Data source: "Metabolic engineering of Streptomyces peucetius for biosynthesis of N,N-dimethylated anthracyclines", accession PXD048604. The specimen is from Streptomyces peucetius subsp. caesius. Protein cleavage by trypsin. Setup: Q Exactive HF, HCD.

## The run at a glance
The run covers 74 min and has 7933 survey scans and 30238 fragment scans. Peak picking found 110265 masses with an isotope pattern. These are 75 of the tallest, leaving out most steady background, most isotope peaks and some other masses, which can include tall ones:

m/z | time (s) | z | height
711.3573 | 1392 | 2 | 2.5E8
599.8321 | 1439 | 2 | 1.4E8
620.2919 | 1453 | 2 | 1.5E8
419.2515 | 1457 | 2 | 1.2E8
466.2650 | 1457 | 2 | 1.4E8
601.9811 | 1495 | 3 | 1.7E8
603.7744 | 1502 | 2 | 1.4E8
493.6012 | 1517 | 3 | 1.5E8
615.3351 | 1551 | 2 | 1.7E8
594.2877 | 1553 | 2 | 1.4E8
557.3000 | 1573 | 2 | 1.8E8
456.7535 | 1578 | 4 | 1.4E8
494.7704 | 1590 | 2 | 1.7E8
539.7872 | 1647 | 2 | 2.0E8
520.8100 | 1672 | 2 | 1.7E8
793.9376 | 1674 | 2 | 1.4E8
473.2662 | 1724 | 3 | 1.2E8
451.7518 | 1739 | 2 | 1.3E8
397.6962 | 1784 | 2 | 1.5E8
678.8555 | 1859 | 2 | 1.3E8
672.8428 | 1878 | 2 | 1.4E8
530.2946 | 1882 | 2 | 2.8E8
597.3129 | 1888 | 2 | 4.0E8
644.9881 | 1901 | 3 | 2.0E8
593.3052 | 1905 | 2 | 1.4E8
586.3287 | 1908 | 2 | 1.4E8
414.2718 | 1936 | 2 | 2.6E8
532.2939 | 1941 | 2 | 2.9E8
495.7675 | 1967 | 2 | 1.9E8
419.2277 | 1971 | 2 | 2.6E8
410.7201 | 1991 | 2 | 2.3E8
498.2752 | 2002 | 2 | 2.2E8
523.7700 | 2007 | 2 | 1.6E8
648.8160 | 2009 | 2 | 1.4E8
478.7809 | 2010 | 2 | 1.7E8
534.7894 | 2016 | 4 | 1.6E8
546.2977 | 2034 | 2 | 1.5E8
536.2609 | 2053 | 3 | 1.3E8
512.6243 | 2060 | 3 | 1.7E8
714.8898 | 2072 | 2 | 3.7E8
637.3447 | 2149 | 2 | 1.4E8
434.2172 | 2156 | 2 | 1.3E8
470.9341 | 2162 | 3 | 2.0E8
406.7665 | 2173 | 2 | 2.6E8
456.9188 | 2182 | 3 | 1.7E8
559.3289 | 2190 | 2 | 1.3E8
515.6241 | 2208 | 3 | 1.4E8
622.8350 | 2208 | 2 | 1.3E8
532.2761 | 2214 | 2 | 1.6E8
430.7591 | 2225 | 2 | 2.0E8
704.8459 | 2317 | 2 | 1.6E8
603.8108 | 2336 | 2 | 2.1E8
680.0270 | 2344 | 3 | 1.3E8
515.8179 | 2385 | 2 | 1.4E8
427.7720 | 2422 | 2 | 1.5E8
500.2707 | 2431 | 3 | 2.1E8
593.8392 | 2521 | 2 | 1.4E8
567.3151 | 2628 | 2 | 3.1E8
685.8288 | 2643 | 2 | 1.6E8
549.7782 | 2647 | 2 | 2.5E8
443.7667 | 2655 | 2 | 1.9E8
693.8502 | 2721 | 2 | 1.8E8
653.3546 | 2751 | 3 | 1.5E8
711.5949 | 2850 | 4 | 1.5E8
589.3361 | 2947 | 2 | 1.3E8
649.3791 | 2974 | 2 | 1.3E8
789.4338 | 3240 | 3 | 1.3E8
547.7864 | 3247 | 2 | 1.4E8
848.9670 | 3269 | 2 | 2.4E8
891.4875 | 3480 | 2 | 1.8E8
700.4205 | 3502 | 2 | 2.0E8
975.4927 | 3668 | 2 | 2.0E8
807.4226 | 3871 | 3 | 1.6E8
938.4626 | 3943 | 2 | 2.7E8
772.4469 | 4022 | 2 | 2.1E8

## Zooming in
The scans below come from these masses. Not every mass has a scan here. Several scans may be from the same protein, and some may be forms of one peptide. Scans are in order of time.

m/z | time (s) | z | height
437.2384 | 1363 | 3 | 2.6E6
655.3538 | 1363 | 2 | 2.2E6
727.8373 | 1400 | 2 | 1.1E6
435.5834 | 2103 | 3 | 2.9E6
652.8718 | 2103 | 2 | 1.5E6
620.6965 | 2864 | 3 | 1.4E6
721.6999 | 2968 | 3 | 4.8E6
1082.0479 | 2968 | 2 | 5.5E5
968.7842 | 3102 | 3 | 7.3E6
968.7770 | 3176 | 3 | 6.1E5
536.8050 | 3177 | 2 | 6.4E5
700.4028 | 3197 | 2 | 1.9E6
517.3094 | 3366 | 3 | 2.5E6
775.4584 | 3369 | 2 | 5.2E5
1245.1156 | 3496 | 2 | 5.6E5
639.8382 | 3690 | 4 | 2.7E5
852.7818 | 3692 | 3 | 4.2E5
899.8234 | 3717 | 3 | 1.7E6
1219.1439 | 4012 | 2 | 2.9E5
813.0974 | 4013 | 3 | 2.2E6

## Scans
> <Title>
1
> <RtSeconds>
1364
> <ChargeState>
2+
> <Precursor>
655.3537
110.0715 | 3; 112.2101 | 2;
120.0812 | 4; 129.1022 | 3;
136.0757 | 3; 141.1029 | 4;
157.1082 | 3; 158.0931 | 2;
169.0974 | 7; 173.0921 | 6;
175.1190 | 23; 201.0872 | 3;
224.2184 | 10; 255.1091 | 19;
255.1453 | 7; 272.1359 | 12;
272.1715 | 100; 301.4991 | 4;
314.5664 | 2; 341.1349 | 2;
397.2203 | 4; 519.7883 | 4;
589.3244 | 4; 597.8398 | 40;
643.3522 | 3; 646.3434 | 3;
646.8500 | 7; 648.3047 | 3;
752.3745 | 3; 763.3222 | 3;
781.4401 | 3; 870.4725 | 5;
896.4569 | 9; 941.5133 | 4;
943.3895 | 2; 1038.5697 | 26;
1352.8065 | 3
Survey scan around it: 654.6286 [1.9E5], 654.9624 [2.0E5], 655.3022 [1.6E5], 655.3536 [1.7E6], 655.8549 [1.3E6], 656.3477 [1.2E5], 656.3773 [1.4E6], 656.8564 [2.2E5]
Assignments:
141.10: int PA-CO
157.11: y1-H2O
158.09: y1-NH3
169.10: int PA
175.12: y1
255.11: b2-NH3
272.14: b2
397.22: y4-NH3
519.79: y12++
589.32: y13-NH3++
597.84: y13++
643.35: y7
646.34: prec-H2O++
870.47: y10
896.46: b10
941.51: y11
1038.57: y12
Peptide: DRPAGGLSAAPAAR
Assignment confidence: 99%

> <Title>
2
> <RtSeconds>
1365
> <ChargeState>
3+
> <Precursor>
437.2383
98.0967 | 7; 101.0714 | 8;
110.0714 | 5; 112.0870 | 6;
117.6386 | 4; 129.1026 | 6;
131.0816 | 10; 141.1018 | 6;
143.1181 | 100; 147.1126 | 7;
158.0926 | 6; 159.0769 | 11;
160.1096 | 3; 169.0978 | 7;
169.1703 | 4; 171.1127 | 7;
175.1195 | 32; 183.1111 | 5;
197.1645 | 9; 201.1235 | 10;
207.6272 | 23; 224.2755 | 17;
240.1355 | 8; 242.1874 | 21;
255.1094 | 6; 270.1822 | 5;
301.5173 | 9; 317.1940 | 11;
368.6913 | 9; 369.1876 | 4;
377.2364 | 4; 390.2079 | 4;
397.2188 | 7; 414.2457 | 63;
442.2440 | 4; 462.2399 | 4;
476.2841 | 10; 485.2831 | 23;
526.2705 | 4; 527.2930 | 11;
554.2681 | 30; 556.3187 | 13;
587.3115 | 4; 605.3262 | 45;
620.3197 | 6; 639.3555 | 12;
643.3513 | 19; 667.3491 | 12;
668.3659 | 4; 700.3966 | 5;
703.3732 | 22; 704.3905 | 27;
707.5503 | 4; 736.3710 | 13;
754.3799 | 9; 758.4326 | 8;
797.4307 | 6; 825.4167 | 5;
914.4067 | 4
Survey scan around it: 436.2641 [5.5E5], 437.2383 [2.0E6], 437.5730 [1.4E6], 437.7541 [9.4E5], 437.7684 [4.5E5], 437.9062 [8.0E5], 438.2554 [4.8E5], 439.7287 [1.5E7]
Assignments:
112.09: imm(R-NH3)
158.09: y1-NH3
175.12: y1
207.63: y4++
240.14: int AAP
255.11: b2-NH3
317.19: y3
368.69: b8-H2O++
369.19: b3
397.22: y4-NH3
414.25: y4
485.28: y5
526.27: a6
554.27: b6
556.32: y6
639.36: a7
643.35: y7
667.35: b7
736.37: b8-H2O
754.38: b8
797.43: a9
825.42: b9
Peptide: DRPAGGLSAAPAAR
Assignment confidence: 99%

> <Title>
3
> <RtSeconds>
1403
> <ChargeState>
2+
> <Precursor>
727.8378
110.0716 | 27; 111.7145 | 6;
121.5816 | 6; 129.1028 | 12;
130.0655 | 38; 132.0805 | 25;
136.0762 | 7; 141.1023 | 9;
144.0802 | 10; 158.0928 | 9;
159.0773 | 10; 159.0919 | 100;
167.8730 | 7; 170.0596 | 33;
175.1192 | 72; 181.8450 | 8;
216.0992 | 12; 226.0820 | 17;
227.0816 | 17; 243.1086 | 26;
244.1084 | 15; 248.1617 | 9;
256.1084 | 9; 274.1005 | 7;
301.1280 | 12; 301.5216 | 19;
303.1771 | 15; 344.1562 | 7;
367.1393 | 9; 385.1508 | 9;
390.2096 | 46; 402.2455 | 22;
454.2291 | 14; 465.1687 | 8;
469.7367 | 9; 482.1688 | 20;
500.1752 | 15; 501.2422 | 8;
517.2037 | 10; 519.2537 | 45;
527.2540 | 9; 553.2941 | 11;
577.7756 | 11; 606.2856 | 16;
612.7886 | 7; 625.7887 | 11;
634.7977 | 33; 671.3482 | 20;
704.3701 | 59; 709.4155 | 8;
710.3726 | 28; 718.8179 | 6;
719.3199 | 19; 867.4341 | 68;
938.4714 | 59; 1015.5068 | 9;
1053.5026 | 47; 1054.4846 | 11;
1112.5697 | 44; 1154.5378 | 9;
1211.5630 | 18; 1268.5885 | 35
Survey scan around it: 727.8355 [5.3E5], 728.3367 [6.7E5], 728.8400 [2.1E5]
Assignments:
136.08: imm(Y)
158.09: y1-NH3
159.08: int GT
159.09: imm(W)
175.12: y1
216.10: int SQ
244.11: b2
301.13: b3
303.18: y2
390.21: y3
469.74: y7++
501.24: y4-H2O
517.20: b5
519.25: y4
527.25: y8++
577.78: y9++
606.29: y10++
625.79: y11-H2O++
634.80: y11++
704.37: y5
719.32: prec-NH3++
867.43: y6
938.47: y7
1053.50: y8
1154.54: y9
1211.56: y10
1268.59: y11
Peptide: WGGTDAYK[Carbamidomethyl]ESQR
Assignment confidence: 75%
Not ruled out: anything else 25%

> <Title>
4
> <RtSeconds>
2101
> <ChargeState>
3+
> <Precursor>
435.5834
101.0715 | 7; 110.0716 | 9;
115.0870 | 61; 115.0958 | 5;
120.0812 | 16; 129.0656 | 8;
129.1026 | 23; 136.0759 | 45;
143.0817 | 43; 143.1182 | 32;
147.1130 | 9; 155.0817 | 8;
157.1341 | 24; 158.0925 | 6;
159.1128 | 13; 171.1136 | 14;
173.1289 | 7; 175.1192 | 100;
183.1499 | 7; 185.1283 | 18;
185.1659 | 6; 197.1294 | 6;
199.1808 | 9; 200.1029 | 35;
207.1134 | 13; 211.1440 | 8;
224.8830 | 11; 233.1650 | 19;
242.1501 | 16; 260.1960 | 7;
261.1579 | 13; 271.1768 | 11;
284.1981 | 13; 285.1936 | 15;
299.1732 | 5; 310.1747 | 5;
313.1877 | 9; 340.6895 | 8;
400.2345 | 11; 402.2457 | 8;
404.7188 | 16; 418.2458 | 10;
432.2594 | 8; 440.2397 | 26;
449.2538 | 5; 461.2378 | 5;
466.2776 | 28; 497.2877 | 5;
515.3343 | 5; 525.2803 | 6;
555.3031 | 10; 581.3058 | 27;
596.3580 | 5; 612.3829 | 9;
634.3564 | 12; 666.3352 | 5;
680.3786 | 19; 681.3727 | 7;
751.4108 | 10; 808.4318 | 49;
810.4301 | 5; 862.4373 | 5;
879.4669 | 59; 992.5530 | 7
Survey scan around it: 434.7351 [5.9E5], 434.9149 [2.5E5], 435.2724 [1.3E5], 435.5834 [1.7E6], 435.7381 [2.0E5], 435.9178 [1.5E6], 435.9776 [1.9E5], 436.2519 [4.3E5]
Assignments:
101.07: int AG-CO
115.09: a2
129.07: int AG
136.08: imm(Y)
143.08: b2
143.12: int GL-CO
157.13: int IA-CO
158.09: y1-NH3
171.11: int GL
175.12: y1
185.13: int IA
200.10: b3
242.15: int AGL
284.20: int GLI
285.19: a4
299.17: int AGAV
313.19: b4
340.69: y5++
404.72: y7++
440.24: y8++
449.25: y3-NH3
466.28: y3
581.31: y4
680.38: y5
751.41: y6
808.43: y7
862.44: y8-NH3
879.47: y8
992.55: y9
Peptide: AAGLIAGAVDYKR
Assignment confidence: 99%

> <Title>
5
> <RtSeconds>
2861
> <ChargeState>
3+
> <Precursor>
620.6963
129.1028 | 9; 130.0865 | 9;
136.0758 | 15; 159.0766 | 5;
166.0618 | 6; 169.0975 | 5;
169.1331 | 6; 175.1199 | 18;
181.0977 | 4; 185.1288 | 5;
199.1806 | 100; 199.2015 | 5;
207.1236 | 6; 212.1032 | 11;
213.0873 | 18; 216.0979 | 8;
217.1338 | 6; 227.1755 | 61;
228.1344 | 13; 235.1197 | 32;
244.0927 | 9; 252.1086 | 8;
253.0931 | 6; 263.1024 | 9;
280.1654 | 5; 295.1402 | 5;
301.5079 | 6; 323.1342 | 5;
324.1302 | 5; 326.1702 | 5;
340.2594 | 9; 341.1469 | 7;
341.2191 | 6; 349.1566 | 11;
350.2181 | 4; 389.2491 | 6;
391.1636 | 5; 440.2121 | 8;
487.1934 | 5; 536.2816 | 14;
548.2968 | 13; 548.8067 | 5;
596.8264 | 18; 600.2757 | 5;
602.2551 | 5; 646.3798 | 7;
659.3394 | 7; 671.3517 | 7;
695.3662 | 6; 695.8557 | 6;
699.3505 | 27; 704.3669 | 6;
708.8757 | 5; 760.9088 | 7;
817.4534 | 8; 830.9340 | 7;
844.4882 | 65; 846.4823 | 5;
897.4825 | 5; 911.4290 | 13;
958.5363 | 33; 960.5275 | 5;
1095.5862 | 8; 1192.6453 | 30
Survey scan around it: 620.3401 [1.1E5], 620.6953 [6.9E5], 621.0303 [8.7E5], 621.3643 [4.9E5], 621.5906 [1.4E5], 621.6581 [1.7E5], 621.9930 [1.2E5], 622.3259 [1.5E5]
Assignments:
159.08: int TG
175.12: y1
199.18: a2
207.12: int PH-CO
212.10: int NP
216.10: int NT
227.18: b2
228.13: int IN
235.12: int PH
252.11: int HN
340.26: b3
341.22: int LIN
389.25: y3
548.30: y10++
548.81: b10-NH3++
596.83: y11++
646.38: y6
695.37: y13-H2O++
695.86: y13-NH3++
704.37: y13++
760.91: y14++
817.45: y15++
844.49: y8
958.54: y9
1095.59: y10
1192.65: y11
Peptide: LLLINTPHNPTGTVLTR
Assignment confidence: 99%

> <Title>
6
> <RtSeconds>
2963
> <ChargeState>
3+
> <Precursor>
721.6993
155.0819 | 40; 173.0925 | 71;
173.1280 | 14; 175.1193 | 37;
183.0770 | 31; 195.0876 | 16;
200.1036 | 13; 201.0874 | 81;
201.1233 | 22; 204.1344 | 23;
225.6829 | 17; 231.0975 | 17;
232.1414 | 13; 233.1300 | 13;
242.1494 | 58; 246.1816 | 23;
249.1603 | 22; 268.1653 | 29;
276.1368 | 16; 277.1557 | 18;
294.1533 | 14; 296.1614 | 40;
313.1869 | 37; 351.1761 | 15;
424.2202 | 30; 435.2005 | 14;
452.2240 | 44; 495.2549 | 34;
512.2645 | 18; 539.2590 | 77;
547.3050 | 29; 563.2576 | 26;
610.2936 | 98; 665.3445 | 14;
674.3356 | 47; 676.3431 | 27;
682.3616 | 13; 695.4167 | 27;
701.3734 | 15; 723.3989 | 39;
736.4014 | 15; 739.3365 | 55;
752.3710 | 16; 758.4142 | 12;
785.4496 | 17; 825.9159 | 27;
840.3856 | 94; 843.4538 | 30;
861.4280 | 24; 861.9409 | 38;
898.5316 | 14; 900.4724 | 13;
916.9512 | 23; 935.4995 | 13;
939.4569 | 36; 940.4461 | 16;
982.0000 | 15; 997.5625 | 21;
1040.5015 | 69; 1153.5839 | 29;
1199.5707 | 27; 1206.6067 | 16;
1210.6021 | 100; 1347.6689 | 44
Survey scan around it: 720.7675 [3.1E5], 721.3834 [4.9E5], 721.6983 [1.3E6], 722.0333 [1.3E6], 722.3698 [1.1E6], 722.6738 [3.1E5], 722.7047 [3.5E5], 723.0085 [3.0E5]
Assignments:
173.09: a2
173.13: int TV-CO
175.12: y1
183.08: b2-H2O
195.09: int HG
200.10: int QA
201.09: b2
201.12: int TV
231.10: int TE
232.14: y2
242.15: int LQ
276.14: int AFG
296.16: b3-H2O
313.19: int ALQ
351.18: int GVHG
424.22: b4-H2O
435.20: y4-NH3
452.22: y4
495.25: b5-H2O
539.26: y5
610.29: y6
674.34: y13++
739.34: y7
752.37: y15++
825.92: y16++
840.39: y8
861.43: y17++
916.95: y18-NH3++
939.46: y9
982.00: y19++
1040.50: y10
1153.58: y11
1210.60: y12
1347.67: y13
Peptide: EALQAFGVHGLTVTEASGYGR
Assignment confidence: 99%

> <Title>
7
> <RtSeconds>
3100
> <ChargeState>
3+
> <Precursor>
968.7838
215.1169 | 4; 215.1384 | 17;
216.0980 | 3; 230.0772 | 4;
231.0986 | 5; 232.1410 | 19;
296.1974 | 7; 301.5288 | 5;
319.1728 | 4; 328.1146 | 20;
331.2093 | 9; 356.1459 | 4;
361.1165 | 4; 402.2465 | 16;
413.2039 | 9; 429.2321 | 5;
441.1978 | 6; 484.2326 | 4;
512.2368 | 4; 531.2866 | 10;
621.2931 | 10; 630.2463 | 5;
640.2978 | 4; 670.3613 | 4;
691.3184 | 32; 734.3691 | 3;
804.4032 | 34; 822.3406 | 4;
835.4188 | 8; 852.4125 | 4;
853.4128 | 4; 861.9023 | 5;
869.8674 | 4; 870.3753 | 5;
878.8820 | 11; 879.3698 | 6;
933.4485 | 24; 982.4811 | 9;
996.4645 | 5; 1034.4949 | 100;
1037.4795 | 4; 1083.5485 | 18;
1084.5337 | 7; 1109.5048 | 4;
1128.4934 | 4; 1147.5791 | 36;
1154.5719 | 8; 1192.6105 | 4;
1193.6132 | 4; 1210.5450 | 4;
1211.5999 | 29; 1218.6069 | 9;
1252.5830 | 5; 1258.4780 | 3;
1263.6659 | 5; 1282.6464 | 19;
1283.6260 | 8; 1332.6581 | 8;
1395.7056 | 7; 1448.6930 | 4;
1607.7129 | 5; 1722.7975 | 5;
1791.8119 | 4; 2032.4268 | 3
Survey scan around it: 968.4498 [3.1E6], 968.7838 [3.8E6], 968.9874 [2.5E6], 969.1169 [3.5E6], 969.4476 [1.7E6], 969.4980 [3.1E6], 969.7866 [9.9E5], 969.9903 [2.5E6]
Assignments:
215.12: y2-NH3
215.14: b2
216.10: int TN
230.08: int ND
231.10: int TE
232.14: y2
296.20: b3-H2O
331.21: y3
361.12: int C[Carbamidomethyl]EA
402.25: y4
429.23: b4
531.29: y5
691.32: y6
804.40: y7
852.41: b9
853.41: b9 13C
869.87: b18-H2O++
870.38: b18-NH3++
878.88: b18++
933.45: y8
996.46: b11
1034.49: y9
1109.50: b12-H2O
1147.58: y10
1210.55: b13-H2O
1218.61: y11
1332.66: y12
Peptide: LTVDGTAGHGSMTNNDNAITELC[Carbamidomethyl]EAVGR picked at isotope +1
Assignment confidence: 75%
Not ruled out: LTVDGTAGHGSMTNDDNAITELC[Carbamidomethyl]EAVGR 10%
Likely also present: ITPDDLAGATFTISNTGSR, 2+, precursor 968.99. Ions: y3 319.17, y6 621.29, y10 1083.55, y12 1211.60, y13 1282.65

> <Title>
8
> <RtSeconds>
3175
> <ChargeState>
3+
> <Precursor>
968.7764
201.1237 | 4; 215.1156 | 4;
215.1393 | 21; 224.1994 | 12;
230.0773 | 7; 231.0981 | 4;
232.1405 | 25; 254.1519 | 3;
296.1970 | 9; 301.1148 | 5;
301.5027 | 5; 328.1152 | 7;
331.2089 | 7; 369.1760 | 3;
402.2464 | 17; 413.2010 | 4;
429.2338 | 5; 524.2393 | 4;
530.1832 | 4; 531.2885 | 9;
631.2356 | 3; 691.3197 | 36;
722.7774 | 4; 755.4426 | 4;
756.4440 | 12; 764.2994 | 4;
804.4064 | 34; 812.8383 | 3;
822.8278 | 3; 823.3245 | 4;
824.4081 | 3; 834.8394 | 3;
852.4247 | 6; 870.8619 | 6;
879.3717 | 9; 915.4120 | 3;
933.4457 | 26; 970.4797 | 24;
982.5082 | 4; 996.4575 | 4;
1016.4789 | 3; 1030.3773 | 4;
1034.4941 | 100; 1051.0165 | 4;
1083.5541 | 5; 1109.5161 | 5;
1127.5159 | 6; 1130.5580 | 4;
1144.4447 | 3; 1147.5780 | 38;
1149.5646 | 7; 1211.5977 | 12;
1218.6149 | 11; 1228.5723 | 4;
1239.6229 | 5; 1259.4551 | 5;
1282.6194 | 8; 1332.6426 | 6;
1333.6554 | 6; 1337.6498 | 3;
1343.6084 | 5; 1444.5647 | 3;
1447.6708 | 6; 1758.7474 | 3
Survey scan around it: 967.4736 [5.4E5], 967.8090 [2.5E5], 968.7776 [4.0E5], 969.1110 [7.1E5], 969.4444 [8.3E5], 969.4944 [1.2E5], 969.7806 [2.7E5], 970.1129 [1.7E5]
Assignments:
201.12: int TV
215.12: y2-NH3
215.14: b2
230.08: int ND
231.10: int TE
232.14: y2
296.20: b3-H2O
301.11: int DNA
331.21: y3
402.25: y4
429.23: b4
531.29: y5
691.32: y6
804.41: y7
852.42: b9
870.86: b18-NH3++
879.37: b18++
933.45: y8
1016.48: y9-H2O
1034.49: y9
1127.52: b12
1130.56: y10-NH3
1147.58: y10
1218.61: y11
1228.57: b13
Peptide: LTVDGTAGHGSMTNDDNAITELC[Carbamidomethyl]EAVGR
Assignment confidence: 99%

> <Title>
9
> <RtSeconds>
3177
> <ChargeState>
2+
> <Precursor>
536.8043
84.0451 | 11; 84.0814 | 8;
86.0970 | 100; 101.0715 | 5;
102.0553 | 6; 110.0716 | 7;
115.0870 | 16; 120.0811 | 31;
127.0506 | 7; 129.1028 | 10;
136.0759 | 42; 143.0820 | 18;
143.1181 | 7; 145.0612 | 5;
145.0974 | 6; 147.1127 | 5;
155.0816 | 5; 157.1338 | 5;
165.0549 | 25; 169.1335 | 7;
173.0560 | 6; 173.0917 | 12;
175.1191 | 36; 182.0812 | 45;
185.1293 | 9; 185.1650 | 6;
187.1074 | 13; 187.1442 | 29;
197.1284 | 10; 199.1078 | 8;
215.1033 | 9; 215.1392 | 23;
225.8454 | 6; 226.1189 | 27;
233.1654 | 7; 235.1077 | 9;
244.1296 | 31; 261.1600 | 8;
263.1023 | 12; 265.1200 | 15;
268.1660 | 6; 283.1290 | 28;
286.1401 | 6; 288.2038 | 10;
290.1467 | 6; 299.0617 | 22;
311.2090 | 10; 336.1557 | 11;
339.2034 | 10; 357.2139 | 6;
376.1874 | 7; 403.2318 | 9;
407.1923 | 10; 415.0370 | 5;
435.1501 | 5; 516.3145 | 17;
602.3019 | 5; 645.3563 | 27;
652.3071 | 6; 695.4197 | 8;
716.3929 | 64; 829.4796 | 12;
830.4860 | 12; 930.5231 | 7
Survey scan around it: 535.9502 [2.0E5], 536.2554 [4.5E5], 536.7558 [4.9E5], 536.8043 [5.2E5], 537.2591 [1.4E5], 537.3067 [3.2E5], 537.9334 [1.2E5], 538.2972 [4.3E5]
Assignments:
84.05: imm(E-H2O)
86.10: imm(L/I)
102.06: imm(E)
115.09: a2
143.08: b2
145.10: int AT-CO
155.08: int AT-H2O
157.13: int LA-CO
173.09: int AT
175.12: y1
185.13: int LA
187.14: int TL-CO
197.13: int TL-H2O
215.14: int TL
226.12: b3-H2O
244.13: b3
290.15: y2
339.20: b4-H2O
357.21: b4
403.23: y3
516.31: y4
645.36: y5
716.39: y6
829.48: y7
830.49: y7 13C
930.52: y8
Peptide: AATLAELLDR
Assignment confidence: 99%

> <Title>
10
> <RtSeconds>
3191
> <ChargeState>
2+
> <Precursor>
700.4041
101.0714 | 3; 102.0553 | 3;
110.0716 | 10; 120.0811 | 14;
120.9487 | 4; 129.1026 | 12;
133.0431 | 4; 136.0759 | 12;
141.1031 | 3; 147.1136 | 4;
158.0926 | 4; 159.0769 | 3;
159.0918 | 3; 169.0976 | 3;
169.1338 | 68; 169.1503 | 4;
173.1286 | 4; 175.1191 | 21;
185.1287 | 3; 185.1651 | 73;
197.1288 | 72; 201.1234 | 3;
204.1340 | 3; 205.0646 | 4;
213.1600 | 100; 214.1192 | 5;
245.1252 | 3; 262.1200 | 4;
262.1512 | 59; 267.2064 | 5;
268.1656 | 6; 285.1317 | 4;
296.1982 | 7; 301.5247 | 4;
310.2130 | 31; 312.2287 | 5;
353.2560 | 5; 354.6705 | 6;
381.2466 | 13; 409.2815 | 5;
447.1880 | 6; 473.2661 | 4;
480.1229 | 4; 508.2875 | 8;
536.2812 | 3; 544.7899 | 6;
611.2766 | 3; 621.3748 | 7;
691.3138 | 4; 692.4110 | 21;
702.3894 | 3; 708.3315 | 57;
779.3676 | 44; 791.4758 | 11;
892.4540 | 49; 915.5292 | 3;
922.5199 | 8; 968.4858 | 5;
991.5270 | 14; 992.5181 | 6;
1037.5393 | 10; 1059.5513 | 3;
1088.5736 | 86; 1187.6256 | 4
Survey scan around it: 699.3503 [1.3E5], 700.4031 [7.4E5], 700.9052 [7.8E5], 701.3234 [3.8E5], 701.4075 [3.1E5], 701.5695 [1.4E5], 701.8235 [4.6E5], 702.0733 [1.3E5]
Assignments:
136.08: imm(Y)
141.10: int AP-CO
158.09: y1-NH3
169.10: int AP
169.13: int VP-CO
175.12: y1
185.13: int IA
185.17: a2
197.13: int VP
213.16: b2
245.13: y2-NH3
262.15: y2
296.20: int VPV
310.21: int LVP
312.23: b3
354.67: y6++
409.28: b4
447.19: int PYAD
536.28: y10-NH3++
544.79: y10++
611.28: y5
708.33: y6
779.37: y7
892.45: y8
991.53: y9
1088.57: y10
Peptide: VLVPVIAPYADSR
Assignment confidence: 99%

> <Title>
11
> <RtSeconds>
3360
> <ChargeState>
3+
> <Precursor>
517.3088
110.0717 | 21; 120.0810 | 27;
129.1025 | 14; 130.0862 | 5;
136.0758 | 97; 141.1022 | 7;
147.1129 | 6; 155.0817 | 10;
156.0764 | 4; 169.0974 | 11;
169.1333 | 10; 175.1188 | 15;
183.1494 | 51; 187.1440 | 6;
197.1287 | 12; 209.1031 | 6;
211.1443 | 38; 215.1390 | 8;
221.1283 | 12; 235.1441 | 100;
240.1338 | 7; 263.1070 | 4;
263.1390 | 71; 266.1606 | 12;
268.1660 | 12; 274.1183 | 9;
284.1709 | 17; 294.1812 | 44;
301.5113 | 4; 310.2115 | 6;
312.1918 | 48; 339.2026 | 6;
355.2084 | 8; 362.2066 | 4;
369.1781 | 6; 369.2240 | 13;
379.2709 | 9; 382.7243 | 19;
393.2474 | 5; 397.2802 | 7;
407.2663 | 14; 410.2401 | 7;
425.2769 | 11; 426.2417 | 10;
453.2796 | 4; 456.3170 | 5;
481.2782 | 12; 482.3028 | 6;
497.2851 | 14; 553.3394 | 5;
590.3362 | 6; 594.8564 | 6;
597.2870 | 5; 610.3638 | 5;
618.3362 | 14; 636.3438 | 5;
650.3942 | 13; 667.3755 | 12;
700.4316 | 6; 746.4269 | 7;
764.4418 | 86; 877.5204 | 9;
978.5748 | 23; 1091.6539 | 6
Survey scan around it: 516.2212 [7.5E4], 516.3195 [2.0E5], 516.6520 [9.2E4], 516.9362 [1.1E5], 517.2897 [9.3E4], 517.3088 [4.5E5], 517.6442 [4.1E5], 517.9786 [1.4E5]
Assignments:
110.07: imm(H)
129.10: y1-H2O
130.09: y1-NH3
136.08: imm(Y)
147.11: y1
155.08: int PG
169.13: int VP-CO
183.15: int PL-CO
187.14: int LT-CO
197.13: int VP
209.10: int AH
211.14: int PL
215.14: int LT
235.14: a2
263.14: b2
266.16: y2-H2O
268.17: int LPG
284.17: y2
294.18: int PLT-H2O
310.21: int VPL
312.19: int PLT
339.20: int PGLA
355.21: y3
362.21: b3
382.72: y8++
410.24: int PGLAA
425.28: int PLTL
426.24: y4
481.28: y10-NH3++
497.29: y5
594.86: y12++
610.36: y6
667.38: y7
764.44: y8
877.52: y9
978.57: y10
1091.65: y11
Peptide: VYVPLTLPGLAAAHK
Assignment confidence: 99%

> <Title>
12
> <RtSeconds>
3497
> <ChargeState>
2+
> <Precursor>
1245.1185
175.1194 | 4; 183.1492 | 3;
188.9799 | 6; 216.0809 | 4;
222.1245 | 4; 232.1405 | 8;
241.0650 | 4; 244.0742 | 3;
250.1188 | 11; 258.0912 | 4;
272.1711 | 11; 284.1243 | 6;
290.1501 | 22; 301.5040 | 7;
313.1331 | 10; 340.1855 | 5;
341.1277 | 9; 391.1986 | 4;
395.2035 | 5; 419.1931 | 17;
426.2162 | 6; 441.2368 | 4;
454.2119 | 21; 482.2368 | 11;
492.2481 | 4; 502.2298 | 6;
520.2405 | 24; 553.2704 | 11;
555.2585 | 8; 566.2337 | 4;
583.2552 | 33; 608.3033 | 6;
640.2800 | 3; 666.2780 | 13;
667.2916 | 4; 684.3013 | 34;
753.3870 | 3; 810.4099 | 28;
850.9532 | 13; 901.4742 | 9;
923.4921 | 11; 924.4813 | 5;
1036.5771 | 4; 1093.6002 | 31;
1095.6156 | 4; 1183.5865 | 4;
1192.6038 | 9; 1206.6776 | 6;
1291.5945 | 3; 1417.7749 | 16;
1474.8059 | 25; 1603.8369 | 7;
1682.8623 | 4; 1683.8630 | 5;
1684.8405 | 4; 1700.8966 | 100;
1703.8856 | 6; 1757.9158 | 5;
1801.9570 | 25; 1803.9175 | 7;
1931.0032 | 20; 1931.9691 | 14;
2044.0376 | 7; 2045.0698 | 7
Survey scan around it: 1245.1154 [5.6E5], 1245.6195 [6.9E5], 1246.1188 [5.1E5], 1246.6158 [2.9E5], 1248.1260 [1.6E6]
Assignments: none made
Peptide: not identified

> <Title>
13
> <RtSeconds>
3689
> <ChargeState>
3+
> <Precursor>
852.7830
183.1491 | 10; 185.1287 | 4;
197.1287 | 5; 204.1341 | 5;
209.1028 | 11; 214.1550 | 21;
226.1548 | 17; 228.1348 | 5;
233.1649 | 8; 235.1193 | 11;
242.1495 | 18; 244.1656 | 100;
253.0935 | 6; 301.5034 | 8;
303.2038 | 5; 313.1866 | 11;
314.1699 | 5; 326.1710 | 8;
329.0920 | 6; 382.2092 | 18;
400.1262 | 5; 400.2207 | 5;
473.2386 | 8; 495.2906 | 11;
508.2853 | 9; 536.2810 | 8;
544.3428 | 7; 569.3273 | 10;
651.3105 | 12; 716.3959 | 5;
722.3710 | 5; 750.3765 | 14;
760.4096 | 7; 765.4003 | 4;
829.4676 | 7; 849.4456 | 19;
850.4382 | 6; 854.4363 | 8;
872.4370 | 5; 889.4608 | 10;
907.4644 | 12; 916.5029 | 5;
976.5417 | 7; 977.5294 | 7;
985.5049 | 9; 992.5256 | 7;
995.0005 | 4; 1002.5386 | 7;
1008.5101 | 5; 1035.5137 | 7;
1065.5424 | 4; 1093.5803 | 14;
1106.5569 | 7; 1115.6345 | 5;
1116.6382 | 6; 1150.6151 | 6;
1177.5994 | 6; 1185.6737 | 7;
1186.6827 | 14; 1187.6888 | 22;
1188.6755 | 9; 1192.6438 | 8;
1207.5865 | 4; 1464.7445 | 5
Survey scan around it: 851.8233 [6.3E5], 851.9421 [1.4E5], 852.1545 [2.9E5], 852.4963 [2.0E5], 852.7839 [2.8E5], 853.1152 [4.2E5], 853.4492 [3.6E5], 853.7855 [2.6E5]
Assignments:
226.15: y2-H2O
244.17: y2
314.17: int DVV
326.17: int PLD
473.24: int FPLD
508.29: a5
536.28: b5
569.33: y5
651.31: b6
716.40: y6
750.38: b7
849.45: b8
854.44: y16++
916.50: y8
985.50: b19-H2O++
1035.51: b9
1106.56: b10
1150.62: y10
1177.60: b11
Peptide: GLLDHDVVWAAAGTPHTVFPLDPK
Assignment confidence: 99%

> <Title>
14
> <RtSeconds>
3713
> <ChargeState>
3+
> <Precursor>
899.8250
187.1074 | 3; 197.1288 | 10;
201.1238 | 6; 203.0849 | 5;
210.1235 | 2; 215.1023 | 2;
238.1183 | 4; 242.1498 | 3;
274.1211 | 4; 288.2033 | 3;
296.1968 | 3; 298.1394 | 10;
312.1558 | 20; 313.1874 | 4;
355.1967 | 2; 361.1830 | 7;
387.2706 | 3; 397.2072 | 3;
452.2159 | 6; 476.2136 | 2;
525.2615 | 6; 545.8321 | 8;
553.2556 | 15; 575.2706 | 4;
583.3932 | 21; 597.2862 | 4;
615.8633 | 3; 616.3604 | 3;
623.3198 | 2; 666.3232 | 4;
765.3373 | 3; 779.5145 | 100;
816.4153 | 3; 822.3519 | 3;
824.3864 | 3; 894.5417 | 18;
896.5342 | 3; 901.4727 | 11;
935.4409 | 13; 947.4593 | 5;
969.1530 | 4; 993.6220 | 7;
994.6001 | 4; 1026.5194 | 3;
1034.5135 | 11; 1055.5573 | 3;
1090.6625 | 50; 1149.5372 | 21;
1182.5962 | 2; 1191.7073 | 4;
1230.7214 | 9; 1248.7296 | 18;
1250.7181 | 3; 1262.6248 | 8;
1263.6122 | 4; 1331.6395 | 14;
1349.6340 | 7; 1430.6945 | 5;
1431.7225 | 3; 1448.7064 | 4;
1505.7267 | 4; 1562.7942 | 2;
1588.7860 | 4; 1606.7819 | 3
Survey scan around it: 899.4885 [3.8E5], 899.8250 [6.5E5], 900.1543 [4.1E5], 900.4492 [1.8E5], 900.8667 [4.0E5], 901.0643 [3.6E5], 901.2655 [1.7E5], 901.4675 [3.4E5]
Assignments:
187.11: int SV
197.13: int PV
201.12: int LS
203.08: b2
215.10: int VD
274.12: b3
288.20: y2
296.20: int VPV
312.16: int PVD
355.20: int VGTP
387.27: y3
525.26: a6
545.83: y10++
553.26: b6
575.27: b12++
583.39: y5
597.29: int PDGIVD
615.86: y12-H2O++
616.36: y12-NH3++
666.32: b14-H2O++
765.34: b8
779.51: y7
822.35: b9
894.54: y8
935.44: b10
993.62: y9
1034.51: b11
1090.66: y10
1149.54: b12
1191.71: y11
1230.72: y12-H2O
1248.73: y12
1262.62: b13
1331.64: b14-H2O
1349.63: b14
1430.69: b15-H2O
1448.71: b15
1505.73: b16
1588.79: b17-H2O
1606.78: b17
Peptide: AMAAAHPDGIVDLSVGTPVDPVPVVIR picked at isotope +1
Assignment confidence: 99%

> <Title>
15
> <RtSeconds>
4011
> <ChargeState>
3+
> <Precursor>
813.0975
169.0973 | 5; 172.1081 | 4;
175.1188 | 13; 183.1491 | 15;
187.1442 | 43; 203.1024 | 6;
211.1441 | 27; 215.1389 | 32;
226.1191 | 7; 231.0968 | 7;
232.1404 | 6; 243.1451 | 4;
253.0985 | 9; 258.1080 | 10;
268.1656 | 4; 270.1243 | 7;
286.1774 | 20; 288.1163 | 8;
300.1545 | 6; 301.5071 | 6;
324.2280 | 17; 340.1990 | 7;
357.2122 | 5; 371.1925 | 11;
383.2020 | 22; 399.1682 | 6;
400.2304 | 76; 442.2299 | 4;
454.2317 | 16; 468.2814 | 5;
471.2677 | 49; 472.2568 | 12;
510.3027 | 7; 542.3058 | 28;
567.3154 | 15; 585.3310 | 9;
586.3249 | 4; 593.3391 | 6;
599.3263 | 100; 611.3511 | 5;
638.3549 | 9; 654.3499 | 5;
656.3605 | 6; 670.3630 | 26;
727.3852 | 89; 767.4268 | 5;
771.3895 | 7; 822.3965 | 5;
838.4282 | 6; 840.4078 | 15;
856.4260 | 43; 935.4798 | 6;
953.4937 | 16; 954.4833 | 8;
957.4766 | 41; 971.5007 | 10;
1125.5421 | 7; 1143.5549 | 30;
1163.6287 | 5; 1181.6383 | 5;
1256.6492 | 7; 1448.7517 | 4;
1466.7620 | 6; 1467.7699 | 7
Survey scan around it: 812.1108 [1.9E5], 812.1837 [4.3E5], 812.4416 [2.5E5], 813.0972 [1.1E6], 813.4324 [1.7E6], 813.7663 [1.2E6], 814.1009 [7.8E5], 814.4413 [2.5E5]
Assignments:
169.10: int AP
175.12: y1
183.15: int LP-CO
187.14: a2
203.10: int TE-CO
211.14: int LP
215.14: b2
226.12: int PAG
231.10: int TE
232.14: y2
258.11: int AAD
268.17: b3-H2O
286.18: b3
300.15: int ADL
324.23: int LPL
357.21: b4
371.19: int LAAD
383.20: y4-NH3
400.23: y4
454.23: b5-H2O
471.27: y5
542.31: y6
567.32: b6-H2O
585.33: b6
599.33: y7
611.35: int PLIWT
638.35: b7-H2O
656.36: b7
670.36: y8
727.39: y9
771.39: b8
840.41: b9-H2O
856.43: y10
953.49: b10-H2O
957.48: y11
971.50: b10
1125.54: y12-H2O
1143.55: y12
1163.63: b12-H2O
1181.64: b12
1256.65: y13
1448.75: y15-H2O
1466.76: y15
1467.77: y15 13C
Peptide: TLAADLADSLPLIWTEGAGAAPAGR
Assignment confidence: 99%

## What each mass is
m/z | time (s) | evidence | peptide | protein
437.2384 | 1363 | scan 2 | DRPAGGLSAAPAAR | Mannose-6-phosphate isomerase (A0ABY6I623)
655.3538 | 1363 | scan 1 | DRPAGGLSAAPAAR | Mannose-6-phosphate isomerase (A0ABY6I623)
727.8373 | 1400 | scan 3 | WGGTDAYK[Carbamidomethyl]ESQR (uncertain) | -
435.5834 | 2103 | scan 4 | AAGLIAGAVDYKR | -
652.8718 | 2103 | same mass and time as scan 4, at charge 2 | AAGLIAGAVDYKR | -
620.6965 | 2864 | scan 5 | LLLINTPHNPTGTVLTR | -
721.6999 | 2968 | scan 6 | EALQAFGVHGLTVTEASGYGR | -
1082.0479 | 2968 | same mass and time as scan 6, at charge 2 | EALQAFGVHGLTVTEASGYGR | -
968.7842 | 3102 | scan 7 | LTVDGTAGHGSMTNNDNAITELC[Carbamidomethyl]EAVGR picked at isotope +1 (uncertain) | M20/M25/M40 family metallo-hydrolase (A0ABY6I5I4), if the peptide is right
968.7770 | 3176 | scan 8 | LTVDGTAGHGSMTNDDNAITELC[Carbamidomethyl]EAVGR | -
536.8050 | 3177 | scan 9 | AATLAELLDR | -
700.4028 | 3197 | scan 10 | VLVPVIAPYADSR | cysC
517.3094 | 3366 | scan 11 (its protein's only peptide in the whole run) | VYVPLTLPGLAAAHK | Uncharacterized protein (A0ABY6I605) (rests on one peptide)
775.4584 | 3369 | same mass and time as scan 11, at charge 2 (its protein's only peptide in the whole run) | VYVPLTLPGLAAAHK | Uncharacterized protein (A0ABY6I605) (rests on one peptide)
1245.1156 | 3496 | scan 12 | unknown | -
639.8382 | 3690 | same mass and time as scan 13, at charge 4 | GLLDHDVVWAAAGTPHTVFPLDPK | -
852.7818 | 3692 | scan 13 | GLLDHDVVWAAAGTPHTVFPLDPK | -
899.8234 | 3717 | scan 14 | AMAAAHPDGIVDLSVGTPVDPVPVVIR picked at isotope +1 | -
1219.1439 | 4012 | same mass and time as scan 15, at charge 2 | TLAADLADSLPLIWTEGAGAAPAGR | Mannose-6-phosphate isomerase (A0ABY6I623)
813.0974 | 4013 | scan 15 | TLAADLADSLPLIWTEGAGAAPAGR | Mannose-6-phosphate isomerase (A0ABY6I623)

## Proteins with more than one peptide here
- Scans 1, 2 and 15: 2 peptides of Mannose-6-phosphate isomerase (OGH68_13770, A0ABY6I623). These scans cover residues 232-256 and 319-332 of its 380 residues.